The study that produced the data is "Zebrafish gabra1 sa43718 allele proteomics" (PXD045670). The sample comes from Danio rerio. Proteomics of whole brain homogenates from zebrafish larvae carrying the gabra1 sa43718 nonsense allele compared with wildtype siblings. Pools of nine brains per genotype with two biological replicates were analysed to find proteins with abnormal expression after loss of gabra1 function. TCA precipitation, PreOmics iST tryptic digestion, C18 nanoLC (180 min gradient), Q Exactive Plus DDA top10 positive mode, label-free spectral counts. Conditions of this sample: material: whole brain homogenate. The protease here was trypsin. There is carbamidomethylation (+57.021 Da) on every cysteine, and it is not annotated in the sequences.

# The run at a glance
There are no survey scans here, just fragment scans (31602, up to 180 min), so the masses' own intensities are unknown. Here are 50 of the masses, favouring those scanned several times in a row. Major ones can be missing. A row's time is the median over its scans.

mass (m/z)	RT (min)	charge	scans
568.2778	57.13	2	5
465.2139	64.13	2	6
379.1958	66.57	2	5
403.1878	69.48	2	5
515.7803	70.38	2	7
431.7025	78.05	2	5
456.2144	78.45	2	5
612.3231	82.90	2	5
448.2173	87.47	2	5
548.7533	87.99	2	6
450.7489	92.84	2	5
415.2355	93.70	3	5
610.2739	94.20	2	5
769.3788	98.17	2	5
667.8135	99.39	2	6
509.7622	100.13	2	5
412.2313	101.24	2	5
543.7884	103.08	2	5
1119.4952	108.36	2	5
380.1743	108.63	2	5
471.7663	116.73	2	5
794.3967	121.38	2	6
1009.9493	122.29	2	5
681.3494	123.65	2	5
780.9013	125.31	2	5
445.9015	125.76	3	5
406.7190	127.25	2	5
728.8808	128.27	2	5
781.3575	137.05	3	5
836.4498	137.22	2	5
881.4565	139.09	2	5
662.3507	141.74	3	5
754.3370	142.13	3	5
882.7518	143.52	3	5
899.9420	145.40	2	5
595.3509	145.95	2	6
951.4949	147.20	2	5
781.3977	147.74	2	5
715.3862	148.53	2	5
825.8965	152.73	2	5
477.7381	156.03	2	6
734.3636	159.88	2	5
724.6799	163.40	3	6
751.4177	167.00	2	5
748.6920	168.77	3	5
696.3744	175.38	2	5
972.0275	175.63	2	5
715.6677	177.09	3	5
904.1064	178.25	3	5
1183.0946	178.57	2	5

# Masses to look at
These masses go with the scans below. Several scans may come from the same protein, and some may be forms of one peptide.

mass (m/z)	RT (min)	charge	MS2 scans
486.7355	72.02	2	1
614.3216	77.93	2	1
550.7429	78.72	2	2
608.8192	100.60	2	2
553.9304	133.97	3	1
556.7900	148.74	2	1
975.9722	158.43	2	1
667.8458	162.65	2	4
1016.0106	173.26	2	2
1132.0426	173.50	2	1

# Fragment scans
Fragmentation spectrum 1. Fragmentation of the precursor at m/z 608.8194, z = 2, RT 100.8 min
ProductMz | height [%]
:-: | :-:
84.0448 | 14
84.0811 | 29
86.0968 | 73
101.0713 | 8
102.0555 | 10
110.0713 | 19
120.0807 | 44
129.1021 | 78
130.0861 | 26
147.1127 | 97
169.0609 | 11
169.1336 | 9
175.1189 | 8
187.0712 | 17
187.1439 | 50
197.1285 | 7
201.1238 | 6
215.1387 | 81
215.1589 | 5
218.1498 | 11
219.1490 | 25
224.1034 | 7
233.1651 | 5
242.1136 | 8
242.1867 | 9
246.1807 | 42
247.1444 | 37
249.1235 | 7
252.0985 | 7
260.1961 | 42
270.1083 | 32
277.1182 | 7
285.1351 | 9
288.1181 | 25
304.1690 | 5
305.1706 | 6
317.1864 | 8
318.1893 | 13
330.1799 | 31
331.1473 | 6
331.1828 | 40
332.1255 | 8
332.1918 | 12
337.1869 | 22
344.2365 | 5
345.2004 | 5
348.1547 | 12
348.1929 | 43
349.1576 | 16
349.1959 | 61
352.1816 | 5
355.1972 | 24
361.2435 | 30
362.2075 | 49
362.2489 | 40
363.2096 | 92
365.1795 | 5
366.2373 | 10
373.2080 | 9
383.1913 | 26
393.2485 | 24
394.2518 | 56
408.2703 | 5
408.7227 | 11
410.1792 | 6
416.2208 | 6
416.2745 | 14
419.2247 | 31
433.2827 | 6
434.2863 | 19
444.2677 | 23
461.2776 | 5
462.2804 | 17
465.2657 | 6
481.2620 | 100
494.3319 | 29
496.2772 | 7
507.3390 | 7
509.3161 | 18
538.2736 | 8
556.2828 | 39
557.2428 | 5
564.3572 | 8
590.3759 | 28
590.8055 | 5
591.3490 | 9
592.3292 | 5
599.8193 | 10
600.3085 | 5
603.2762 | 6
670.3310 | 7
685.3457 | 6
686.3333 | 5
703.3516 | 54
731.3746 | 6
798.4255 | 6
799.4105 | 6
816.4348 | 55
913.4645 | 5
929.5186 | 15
Annotation: 147.1127 = y(1) +K, 218.1498 = y(2) +A, 332.1918 = y(3) +N, 419.2247 = y(4) +S, 556.2828 = y(5) +H, 703.3516 = y(6) +F, 352.1816 = y(6)^2+, 816.4348 = y(7) +L, 408.7227 = y(7)^2+, 929.5186 = y(8) +I, 465.2657 = y(8)^2+, 187.0712 = b(2) +EG, 288.1181 = b(3) +T, 129.1021 = y(1)-H2O, 130.0861 = y(1)-NH3, 201.1238 = y(2)-NH3, 538.2736 = y(5)-H2O, 685.3457 = y(6)-H2O, 799.4105 = y(7)-NH3, 169.0609 = b(2)-H2O, 270.1083 = b(3)-H2O, 383.1913 = b(4)-H2O, 496.2772 = b(5)-H2O, 102.0555 = a(1), 599.8193 = precursor-H2O^2+, 600.3085 = precursor-NH3^2+, 410.1792 = internal-HSNA, 84.0448 = E-H2O immonium, 84.0811 = K-NH3 immonium, 86.0968 = L/I immonium, 110.0713 = H immonium, 120.0807 = F immonium
Top hit: EGTILFHSNAK [near certain]

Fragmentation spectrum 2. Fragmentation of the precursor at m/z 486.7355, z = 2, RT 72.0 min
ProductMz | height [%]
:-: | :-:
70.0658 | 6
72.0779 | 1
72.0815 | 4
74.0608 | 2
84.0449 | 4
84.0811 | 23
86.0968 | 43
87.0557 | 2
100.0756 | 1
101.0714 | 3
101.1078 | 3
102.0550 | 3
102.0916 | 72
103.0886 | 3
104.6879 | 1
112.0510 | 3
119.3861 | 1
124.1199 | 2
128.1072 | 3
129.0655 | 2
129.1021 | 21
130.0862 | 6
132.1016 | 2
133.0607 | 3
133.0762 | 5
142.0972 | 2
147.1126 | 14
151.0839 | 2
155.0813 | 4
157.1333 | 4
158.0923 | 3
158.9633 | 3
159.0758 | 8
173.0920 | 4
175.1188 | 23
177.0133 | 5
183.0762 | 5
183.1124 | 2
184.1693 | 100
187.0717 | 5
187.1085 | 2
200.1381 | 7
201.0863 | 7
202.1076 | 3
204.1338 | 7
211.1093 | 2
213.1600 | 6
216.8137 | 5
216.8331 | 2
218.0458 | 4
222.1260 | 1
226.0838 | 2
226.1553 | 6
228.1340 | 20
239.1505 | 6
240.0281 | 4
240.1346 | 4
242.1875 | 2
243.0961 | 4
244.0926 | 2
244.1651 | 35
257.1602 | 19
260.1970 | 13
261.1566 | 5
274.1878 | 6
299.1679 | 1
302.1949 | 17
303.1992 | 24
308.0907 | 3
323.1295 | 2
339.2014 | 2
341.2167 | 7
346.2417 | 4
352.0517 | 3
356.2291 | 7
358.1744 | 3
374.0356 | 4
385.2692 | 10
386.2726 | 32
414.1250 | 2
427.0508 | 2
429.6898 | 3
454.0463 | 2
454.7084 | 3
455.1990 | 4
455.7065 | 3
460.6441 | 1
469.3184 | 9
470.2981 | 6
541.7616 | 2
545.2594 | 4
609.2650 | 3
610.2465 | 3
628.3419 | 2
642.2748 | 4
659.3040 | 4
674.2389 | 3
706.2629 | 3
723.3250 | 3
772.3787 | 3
Annotation: 147.1126 = y(1) +K, 244.1651 = y(2) +P, 545.2594 = y(5) +GED, 659.3040 = y(6) +N, 772.3787 = y(7) +L, 201.0863 = b(2) +EA, 129.1021 = y(1)-H2O, 130.0862 = y(1)-NH3, 226.1553 = y(2)-H2O, 642.2748 = y(6)-NH3, 183.0762 = b(2)-H2O, 102.0550 = a(1), 173.0920 = a(2), 70.0658 = P immonium, 84.0449 = E-H2O immonium, 84.0811 = K-NH3 immonium, 86.0968 = L/I immonium, 87.0557 = N immonium, 101.1078 = K immonium
Top hit: EALNGEDPK [near certain]

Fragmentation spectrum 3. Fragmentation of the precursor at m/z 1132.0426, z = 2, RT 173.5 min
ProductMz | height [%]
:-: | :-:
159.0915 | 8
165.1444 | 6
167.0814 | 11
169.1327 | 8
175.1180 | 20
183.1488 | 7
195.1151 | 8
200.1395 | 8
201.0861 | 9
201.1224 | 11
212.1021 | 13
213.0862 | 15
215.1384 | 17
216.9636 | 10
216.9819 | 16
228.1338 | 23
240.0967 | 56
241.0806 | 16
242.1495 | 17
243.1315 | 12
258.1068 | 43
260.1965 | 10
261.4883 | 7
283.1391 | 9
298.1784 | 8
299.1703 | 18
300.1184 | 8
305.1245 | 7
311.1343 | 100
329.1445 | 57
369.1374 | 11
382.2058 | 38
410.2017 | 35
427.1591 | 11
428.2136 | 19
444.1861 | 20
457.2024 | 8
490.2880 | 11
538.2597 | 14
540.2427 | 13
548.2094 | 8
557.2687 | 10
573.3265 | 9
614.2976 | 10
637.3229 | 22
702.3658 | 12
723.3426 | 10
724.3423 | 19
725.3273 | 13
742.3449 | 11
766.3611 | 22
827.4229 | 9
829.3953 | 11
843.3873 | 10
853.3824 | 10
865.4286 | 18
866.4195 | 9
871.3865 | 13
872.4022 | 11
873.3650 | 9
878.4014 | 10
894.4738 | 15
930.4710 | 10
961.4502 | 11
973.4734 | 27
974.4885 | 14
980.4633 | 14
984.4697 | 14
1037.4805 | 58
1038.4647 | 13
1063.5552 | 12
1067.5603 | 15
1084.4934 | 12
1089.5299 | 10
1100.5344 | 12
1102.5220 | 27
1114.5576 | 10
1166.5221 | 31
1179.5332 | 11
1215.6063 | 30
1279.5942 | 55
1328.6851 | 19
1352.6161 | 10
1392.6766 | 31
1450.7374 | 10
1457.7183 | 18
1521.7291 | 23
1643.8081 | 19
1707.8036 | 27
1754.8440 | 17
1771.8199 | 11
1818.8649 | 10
Annotation: 260.1965 = y(2) +LK, 490.2880 = y(4) +ET, 637.3229 = y(5) +M(+15.99), 766.3611 = y(6) +E, 865.4286 = y(7) +V, 980.4633 = y(8) +D, 1037.4805 = y(9) +G, 1166.5221 = y(10) +E, 1279.5942 = y(11) +L, 1392.6766 = y(12) +I, 1521.7291 = y(13) +E, 1707.8036 = y(14) +W, 258.1068 = b(2) +EQ, 329.1445 = b(3) +A, 428.2136 = b(4) +V, 742.3449 = b(6) +QW, 871.3865 = b(7) +E, 984.4697 = b(8) +I, 702.3658 = y(6)-CH4SO, 973.4734 = y(9)-CH4SO, 1102.5220 = y(10)-CH4SO, 1215.6063 = y(11)-CH4SO, 1328.6851 = y(12)-CH4SO, 1643.8081 = y(14)-CH4SO, 1818.8649 = y(15)-NH3, 240.0967 = b(2)-H2O, 241.0806 = b(2)-NH3, 311.1343 = b(3)-H2O, 410.2017 = b(4)-H2O, 538.2597 = b(5)-H2O, 724.3423 = b(6)-H2O, 725.3273 = b(6)-NH3, 853.3824 = b(7)-H2O, 200.1395 = internal-VQ-CO, 215.1384 = internal-TL, 228.1338 = internal-VQ, 243.1315 = internal-EI, 299.1703 = internal-QAV, 444.1861 = internal-QWE, 557.2687 = internal-QWEI, 159.0915 = W immonium
Top hit: EQAVQWEILEGDVEM(+15.99)ETLK [near certain]

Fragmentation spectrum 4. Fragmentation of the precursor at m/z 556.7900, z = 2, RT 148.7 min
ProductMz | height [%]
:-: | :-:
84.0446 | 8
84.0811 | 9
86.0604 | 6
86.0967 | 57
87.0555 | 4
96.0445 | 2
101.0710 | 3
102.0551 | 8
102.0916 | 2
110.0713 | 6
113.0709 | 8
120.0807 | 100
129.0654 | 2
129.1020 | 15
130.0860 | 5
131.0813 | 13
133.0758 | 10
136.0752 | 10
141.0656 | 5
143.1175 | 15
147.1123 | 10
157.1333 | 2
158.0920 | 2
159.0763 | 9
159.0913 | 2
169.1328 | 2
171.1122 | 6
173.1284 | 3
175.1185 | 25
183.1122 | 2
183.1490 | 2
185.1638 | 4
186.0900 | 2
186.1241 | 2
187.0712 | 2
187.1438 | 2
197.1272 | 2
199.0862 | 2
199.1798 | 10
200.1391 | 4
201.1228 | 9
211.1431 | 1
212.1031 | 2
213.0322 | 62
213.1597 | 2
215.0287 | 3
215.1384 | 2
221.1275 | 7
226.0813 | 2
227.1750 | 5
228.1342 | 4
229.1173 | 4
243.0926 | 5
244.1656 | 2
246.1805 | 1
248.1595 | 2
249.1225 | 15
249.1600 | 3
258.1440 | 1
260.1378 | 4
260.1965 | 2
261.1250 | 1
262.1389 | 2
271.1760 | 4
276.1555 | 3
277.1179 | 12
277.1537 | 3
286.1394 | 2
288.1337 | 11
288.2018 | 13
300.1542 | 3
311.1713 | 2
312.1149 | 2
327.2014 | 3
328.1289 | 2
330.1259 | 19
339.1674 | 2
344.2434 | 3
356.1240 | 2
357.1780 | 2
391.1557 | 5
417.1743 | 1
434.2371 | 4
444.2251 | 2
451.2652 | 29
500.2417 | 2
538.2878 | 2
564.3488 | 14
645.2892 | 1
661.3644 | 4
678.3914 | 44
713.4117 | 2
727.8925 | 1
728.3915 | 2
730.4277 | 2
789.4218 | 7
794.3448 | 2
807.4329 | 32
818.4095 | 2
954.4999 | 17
Annotation: 175.1185 = y(1) +R, 288.2018 = y(2) +L, 451.2652 = y(3) +Y, 564.3488 = y(4) +I, 678.3914 = y(5) +N, 807.4329 = y(6) +E, 954.4999 = y(7) +F, 159.0763 = b(2) +GT, 158.0920 = y(1)-NH3, 271.1760 = y(2)-NH3, 434.2371 = y(3)-NH3, 661.3644 = y(5)-NH3, 789.4218 = y(6)-H2O, 141.0656 = b(2)-H2O, 288.1337 = b(3)-H2O, 417.1743 = b(4)-H2O, 645.2892 = b(6)-NH3, 131.0813 = a(2), 200.1391 = internal-NI-CO, 221.1275 = internal-TF-CO, 228.1342 = internal-NI, 249.1225 = internal-TF, 249.1600 = internal-IY-CO, 277.1179 = internal-FE, 277.1537 = internal-IY, 339.1674 = internal-ENI-H2O, 357.1780 = internal-ENI, 84.0446 = E-H2O immonium, 86.0967 = L/I immonium, 87.0555 = N immonium, 102.0551 = E immonium, 120.0807 = F immonium, 136.0752 = Y immonium
Top hit: GTFENIYLR [near certain]

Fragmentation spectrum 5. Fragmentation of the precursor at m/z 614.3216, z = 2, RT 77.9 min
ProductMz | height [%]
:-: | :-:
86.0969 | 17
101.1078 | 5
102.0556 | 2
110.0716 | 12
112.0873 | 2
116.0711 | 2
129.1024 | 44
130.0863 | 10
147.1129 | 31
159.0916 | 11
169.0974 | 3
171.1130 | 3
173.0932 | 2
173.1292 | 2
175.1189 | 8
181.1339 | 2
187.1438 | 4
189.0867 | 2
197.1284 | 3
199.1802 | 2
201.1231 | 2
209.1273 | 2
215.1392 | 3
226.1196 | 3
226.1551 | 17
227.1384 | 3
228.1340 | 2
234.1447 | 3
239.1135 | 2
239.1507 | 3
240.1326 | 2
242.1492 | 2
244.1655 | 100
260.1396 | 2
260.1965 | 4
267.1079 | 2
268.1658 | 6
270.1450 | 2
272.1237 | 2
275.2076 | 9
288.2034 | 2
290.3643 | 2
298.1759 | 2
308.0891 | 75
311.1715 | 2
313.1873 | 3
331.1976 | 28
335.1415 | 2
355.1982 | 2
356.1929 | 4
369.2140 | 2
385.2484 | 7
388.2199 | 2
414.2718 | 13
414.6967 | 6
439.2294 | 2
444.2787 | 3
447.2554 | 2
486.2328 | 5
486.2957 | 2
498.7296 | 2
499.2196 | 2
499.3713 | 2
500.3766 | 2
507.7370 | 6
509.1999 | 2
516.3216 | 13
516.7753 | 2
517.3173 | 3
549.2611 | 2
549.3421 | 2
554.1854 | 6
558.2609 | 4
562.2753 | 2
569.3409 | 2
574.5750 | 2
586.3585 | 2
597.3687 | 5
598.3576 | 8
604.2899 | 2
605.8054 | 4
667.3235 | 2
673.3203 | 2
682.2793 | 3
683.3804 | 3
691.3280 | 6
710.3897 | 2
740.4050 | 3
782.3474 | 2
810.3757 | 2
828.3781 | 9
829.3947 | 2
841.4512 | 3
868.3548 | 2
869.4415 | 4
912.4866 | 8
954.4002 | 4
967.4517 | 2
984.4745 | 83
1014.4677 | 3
Annotation: 147.1129 = y(1) +K, 244.1655 = y(2) +P, 569.3409 = b(5), 683.3804 = b(6) +N, 740.4050 = b(7) +G, 869.4415 = b(8) +E, 984.4745 = b(9) +D, 129.1024 = y(1)-H2O, 130.0863 = y(1)-NH3, 226.1551 = y(2)-H2O, 227.1384 = y(2)-NH3, 239.1507 = b(2)-NH3, 439.2294 = b(4)-NH3, 967.4517 = b(9)-NH3, 841.4512 = a(8), 605.8054 = precursor-NH3^2+, 356.1929 = internal-ALNG, 86.0969 = L/I immonium, 101.1078 = K immonium, 102.0556 = E immonium, 112.0873 = R-NH3 immonium
Top hit: VREALNGEDPK [near certain]
Looks chimeric with: LTWHEDGDKK (2+, m/z 614.80): 215.1392 = b(2), 275.2076 = y(2), 447.2554 = y(4), 667.3235 = b(5), 691.3280 = y(6), 782.3474 = b(6), 954.4002 = b(8), 1014.4677 = y(8)

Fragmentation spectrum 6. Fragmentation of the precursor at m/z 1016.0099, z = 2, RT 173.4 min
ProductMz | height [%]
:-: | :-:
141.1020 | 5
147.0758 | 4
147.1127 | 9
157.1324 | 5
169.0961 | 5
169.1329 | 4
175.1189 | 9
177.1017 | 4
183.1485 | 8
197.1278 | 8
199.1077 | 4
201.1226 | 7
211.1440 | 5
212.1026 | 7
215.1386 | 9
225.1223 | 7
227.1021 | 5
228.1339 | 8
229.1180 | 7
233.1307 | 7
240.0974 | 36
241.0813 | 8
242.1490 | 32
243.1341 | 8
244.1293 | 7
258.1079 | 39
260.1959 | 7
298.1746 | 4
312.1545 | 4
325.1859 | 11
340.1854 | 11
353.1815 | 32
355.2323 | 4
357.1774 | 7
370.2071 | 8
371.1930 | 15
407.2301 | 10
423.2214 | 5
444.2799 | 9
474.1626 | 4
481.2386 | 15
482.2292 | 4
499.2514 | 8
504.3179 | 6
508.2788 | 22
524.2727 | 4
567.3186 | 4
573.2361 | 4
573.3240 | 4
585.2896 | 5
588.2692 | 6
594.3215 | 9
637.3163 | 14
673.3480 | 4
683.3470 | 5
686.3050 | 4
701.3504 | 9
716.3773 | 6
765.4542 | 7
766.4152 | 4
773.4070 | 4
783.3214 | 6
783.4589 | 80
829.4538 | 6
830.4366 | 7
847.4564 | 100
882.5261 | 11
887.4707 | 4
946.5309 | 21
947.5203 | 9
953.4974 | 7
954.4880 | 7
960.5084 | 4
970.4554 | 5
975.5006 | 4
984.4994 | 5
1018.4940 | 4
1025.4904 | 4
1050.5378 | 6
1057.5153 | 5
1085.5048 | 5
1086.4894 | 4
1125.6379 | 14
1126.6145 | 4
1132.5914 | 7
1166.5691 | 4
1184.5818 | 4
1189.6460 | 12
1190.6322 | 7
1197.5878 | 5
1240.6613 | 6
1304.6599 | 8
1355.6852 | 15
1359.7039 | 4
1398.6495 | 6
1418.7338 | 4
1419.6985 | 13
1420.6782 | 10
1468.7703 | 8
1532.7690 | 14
Annotation: 147.1127 = y(1) +K, 260.1959 = y(2) +L, 407.2301 = y(3) +M(+15.99), 508.2788 = y(4) +T, 637.3163 = y(5) +E, 847.4564 = y(7) +PL, 946.5309 = y(8) +V, 1132.5914 = y(9) +W, 1189.6460 = y(10) +G, 1304.6599 = y(11) +D, 1419.6985 = y(12) +D, 1532.7690 = y(13) +L, 887.4707 = y(15)^2+ +LQ, 258.1079 = b(2) +EQ, 371.1930 = b(3) +L, 499.2514 = b(4) +Q, 1085.5048 = b(9), 1184.5818 = b(10) +V, 444.2799 = y(4)-CH4SO, 573.3240 = y(5)-CH4SO, 783.4589 = y(7)-CH4SO, 829.4538 = y(7)-H2O, 830.4366 = y(7)-NH3, 882.5261 = y(8)-CH4SO, 1125.6379 = y(10)-CH4SO, 1240.6613 = y(11)-CH4SO, 1355.6852 = y(12)-CH4SO, 701.3504 = y(12)-H2O^2+, 1468.7703 = y(13)-CH4SO, 240.0974 = b(2)-H2O, 241.0813 = b(2)-NH3, 353.1815 = b(3)-H2O, 481.2386 = b(4)-H2O, 482.2292 = b(4)-NH3, 594.3215 = b(5)-H2O, 1166.5691 = b(10)-H2O, 169.1329 = internal-VP-CO, 183.1485 = internal-PL-CO, 197.1278 = internal-VP, 201.1226 = internal-LD-CO, 211.1440 = internal-PL, 215.1386 = internal-LE-CO, 225.1223 = internal-LE-H2O, 229.1180 = internal-LD, 242.1490 = internal-QL, 243.1341 = internal-LE, 340.1854 = internal-PLE, 355.2323 = internal-LQL, 357.1774 = internal-QLD, 370.2071 = internal-QLQ, 474.1626 = internal-DDGW, 588.2692 = internal-PLETM(+15.99)
Top hit: EQLQLDDGWVPLETM(+15.99)LK [near certain]

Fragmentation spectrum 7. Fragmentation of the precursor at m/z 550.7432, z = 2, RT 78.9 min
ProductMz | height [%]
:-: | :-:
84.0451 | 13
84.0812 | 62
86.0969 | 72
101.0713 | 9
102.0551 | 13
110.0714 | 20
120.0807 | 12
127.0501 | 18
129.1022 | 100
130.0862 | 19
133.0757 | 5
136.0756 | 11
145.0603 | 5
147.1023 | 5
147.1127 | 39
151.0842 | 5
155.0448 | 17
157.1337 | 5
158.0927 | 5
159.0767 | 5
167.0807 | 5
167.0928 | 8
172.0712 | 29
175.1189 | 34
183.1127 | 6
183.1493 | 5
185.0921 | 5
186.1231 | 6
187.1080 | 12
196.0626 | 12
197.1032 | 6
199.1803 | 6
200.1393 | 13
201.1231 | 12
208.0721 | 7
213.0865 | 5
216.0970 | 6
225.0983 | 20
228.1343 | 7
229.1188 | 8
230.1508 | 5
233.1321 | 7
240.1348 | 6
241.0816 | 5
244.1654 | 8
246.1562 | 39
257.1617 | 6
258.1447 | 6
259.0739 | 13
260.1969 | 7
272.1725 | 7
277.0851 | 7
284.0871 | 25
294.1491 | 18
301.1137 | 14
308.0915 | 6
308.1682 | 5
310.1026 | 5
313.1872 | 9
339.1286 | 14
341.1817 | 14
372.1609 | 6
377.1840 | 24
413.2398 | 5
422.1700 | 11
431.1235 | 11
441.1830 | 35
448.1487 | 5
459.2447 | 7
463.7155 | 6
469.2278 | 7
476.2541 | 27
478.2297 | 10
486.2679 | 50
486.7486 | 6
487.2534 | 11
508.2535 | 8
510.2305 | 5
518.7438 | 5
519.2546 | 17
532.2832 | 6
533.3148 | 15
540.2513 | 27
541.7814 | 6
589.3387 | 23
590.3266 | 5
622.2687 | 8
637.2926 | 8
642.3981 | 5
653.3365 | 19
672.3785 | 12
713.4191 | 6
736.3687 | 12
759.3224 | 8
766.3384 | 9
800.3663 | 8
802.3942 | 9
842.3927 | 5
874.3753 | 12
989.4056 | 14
Annotation: 147.1127 = y(1) +K, 441.1830 = y(3) +MM(+31.99), 540.2513 = y(4) +V, 653.3365 = y(5) +I, 800.3663 = y(6) +M(+15.99), 172.0712 = b(2) +GN, 301.1137 = b(3) +E, 448.1487 = b(4) +M(+15.99), 129.1022 = y(1)-H2O, 130.0862 = y(1)-NH3, 736.3687 = y(6)-CH4SO, 155.0448 = b(2)-NH3, 284.0871 = b(3)-NH3, 431.1235 = b(4)-NH3, 518.7438 = precursor-CH4SO^2+, 84.0451 = E-H2O immonium, 84.0812 = K-NH3 immonium, 86.0969 = L/I immonium, 102.0551 = E immonium
Top hit: GNEM(+15.99)IVMM(+31.99)K [toss-up] or GNEM(+15.99)IVM(+31.99)MK [toss-up]

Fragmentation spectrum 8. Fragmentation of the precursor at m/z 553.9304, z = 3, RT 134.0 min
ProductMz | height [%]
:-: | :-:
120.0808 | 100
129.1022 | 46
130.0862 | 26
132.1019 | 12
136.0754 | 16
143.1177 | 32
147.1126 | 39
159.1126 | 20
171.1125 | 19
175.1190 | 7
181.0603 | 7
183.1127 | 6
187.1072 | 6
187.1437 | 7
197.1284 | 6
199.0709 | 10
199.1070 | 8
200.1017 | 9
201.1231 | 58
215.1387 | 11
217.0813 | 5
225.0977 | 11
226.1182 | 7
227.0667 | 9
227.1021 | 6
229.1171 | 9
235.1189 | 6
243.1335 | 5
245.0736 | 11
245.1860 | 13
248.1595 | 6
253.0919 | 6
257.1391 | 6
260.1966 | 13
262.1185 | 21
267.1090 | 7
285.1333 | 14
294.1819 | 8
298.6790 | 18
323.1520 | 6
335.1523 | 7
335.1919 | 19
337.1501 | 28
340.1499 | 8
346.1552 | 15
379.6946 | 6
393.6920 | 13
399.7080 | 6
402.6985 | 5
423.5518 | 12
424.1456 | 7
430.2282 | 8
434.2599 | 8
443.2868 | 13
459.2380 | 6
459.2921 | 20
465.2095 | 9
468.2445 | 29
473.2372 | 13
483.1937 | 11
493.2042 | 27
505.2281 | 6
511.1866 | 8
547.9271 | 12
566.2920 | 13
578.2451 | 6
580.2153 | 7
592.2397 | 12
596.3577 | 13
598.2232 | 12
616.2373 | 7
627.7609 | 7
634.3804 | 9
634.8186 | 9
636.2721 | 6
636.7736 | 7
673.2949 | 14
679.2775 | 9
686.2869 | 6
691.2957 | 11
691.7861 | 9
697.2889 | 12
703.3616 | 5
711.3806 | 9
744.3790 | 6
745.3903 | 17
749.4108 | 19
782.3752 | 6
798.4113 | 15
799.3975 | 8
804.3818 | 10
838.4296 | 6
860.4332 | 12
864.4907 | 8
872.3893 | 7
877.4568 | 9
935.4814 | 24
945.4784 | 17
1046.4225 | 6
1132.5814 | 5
Annotation: 147.1126 = y(1) +K, 260.1966 = y(2) +I, 459.2921 = y(4) +AQ, 596.3577 = y(5) +H, 298.6790 = y(5)^2+, 711.3806 = y(6) +D, 798.4113 = y(7) +S, 399.7080 = y(7)^2+, 945.4784 = y(8) +F, 473.2372 = y(8)^2+, 566.2920 = y(10)^2+ +SV, 634.8186 = y(11)^2+ +H, 423.5518 = y(11)^3+, 245.0736 = b(2) +ED, 616.2373 = b(5) +FHS, 636.7736 = b(11)^2+, 129.1022 = y(1)-H2O, 130.0862 = y(1)-NH3, 227.0667 = b(2)-H2O, 511.1866 = b(4)-H2O, 598.2232 = b(5)-H2O, 697.2889 = b(6)-H2O, 1046.4225 = b(9)-H2O, 592.2397 = b(10)-H2O^2+, 627.7609 = b(11)-H2O^2+, 691.7861 = b(12)-H2O^2+, 217.0813 = a(2), 547.9271 = precursor-H2O^3+, 120.0808 = F immonium
Top hit: EDFHSVFSDHAQIK [near certain]

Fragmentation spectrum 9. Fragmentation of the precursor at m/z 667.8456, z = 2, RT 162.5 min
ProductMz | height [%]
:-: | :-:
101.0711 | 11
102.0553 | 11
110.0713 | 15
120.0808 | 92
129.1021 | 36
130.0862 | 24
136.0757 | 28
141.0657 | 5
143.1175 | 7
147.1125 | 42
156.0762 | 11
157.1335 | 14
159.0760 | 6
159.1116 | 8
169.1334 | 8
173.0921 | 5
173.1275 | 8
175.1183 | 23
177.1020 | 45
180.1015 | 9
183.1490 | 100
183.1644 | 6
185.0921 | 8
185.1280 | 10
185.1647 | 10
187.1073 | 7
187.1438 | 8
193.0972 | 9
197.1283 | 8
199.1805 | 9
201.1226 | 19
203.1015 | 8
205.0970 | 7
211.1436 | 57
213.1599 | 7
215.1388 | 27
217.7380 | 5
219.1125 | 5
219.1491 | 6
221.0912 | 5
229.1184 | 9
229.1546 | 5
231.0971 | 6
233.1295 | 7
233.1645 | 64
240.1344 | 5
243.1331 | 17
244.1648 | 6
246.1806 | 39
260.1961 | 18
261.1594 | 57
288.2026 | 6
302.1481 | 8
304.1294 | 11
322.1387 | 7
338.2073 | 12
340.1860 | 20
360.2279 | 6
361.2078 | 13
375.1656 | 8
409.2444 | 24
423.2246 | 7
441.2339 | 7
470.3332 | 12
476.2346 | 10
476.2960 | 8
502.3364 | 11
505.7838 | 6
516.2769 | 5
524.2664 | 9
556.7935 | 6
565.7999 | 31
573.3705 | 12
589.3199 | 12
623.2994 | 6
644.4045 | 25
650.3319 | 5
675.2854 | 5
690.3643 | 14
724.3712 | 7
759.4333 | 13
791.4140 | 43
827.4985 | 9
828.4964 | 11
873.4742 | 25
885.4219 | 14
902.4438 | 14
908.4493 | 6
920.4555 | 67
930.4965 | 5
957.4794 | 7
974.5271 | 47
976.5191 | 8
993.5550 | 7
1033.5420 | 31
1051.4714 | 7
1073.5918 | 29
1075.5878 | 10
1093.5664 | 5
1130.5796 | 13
Annotation: 147.1125 = y(1) +K, 246.1806 = y(2) +V, 361.2078 = y(3) +D, 476.2346 = y(4) +D, 589.3199 = y(5) +L, 690.3643 = y(6) +T, 791.4140 = y(7) +T, 920.4555 = y(8) +E, 1033.5420 = y(9) +L, 565.7999 = y(10)^2+ +P, 205.0970 = b(2) +GF, 302.1481 = b(3) +P, 129.1021 = y(1)-H2O, 130.0862 = y(1)-NH3, 229.1546 = y(2)-NH3, 902.4438 = y(8)-H2O, 556.7935 = y(10)-H2O^2+, 177.1020 = a(2), 340.1860 = internal-PLE, 441.2339 = internal-PLET, 102.0553 = E immonium, 120.0808 = F immonium
Top hit: GFPLETTLDDVK [near certain]

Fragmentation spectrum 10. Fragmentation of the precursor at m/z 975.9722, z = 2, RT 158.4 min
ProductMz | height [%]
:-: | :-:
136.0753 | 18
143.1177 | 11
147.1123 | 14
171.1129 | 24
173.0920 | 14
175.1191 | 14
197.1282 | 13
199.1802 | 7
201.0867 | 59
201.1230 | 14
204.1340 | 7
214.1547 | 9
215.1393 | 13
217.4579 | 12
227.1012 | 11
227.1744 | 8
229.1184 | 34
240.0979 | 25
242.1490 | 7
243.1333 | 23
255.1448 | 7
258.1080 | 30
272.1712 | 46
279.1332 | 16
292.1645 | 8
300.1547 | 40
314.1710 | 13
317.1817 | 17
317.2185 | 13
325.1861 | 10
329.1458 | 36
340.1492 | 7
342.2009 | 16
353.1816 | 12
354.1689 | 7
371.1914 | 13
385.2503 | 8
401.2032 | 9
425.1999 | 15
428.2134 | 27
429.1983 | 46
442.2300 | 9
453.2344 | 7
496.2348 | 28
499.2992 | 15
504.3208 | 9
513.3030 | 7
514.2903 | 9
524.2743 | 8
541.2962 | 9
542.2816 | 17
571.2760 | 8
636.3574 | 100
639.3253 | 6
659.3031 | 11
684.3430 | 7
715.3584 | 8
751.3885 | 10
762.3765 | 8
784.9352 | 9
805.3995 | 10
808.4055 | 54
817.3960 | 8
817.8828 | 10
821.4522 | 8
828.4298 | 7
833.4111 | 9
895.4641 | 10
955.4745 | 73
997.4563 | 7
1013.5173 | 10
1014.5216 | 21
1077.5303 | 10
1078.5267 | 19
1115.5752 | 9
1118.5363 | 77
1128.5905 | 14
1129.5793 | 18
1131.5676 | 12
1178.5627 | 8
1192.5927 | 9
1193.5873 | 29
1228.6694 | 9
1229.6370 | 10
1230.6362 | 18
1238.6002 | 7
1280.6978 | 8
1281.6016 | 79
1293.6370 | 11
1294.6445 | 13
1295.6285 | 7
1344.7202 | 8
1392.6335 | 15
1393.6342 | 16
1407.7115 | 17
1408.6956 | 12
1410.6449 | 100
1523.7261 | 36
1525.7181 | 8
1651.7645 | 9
Annotation: 175.1191 = y(1) +R, 272.1712 = y(2) +P, 499.2992 = y(4) +NL, 636.3574 = y(5) +H, 751.3885 = y(6) +D, 808.4055 = y(7) +G, 955.4745 = y(8) +F, 1118.5363 = y(9) +Y, 1281.6016 = y(10) +Y, 1410.6449 = y(11) +E, 1523.7261 = y(12) +I, 171.1129 = b(2) +VA, 300.1547 = b(3) +E, 428.2134 = b(4) +Q, 541.2962 = b(5) +I, 833.4111 = b(7) +EY, 255.1448 = y(2)-NH3, 1392.6335 = y(11)-H2O, 817.3960 = y(13)-H2O^2+, 817.8828 = y(13)-NH3^2+, 524.2743 = b(5)-NH3, 143.1177 = a(2), 513.3030 = a(5), 173.0920 = internal-AE-CO, 201.0867 = internal-AE, 214.1547 = internal-QI-CO, 215.1393 = internal-IE-CO, 240.0979 = internal-EQ-H2O, 242.1490 = internal-QI, 243.1333 = internal-IE, 258.1080 = internal-EQ, 325.1861 = internal-NLP, 329.1458 = internal-AEQ, 353.1816 = internal-EQI-H2O, 371.1914 = internal-EQI, 442.2300 = internal-AEQI, 136.0753 = Y immonium, 1393.6342 = y(11)-H2O iso1
Top hit: VAEQIEYYFGDHNLPR [near certain]

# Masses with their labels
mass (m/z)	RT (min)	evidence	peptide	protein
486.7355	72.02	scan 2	EALNGEDPK	ssb
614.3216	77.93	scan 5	VREALNGEDPK	ssb
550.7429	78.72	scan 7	GNEM(+15.99)IVMM(+31.99)K (site uncertain)	ssb
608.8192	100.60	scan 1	EGTILFHSNAK	ssb
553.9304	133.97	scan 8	EDFHSVFSDHAQIK	ssb
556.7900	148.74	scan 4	GTFENIYLR	ssb
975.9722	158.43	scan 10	VAEQIEYYFGDHNLPR	ssb
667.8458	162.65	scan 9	GFPLETTLDDVK	ssb
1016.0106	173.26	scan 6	EQLQLDDGWVPLETM(+15.99)LK	ssb
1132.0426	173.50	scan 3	EQAVQWEILEGDVEM(+15.99)ETLK	ssb

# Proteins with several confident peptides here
- Scans 1, 2, 3, 4, 5, 6, 7, 8, 9 and 10: 10 peptides of Lupus La protein isoform X1 (ssb, A0AC58JQB7). These scans cover residues 98-113, 119-135, 198-209, 216-224, 259-267, 328-341, 351-361, 367-377 and 380-398 of its 485 residues.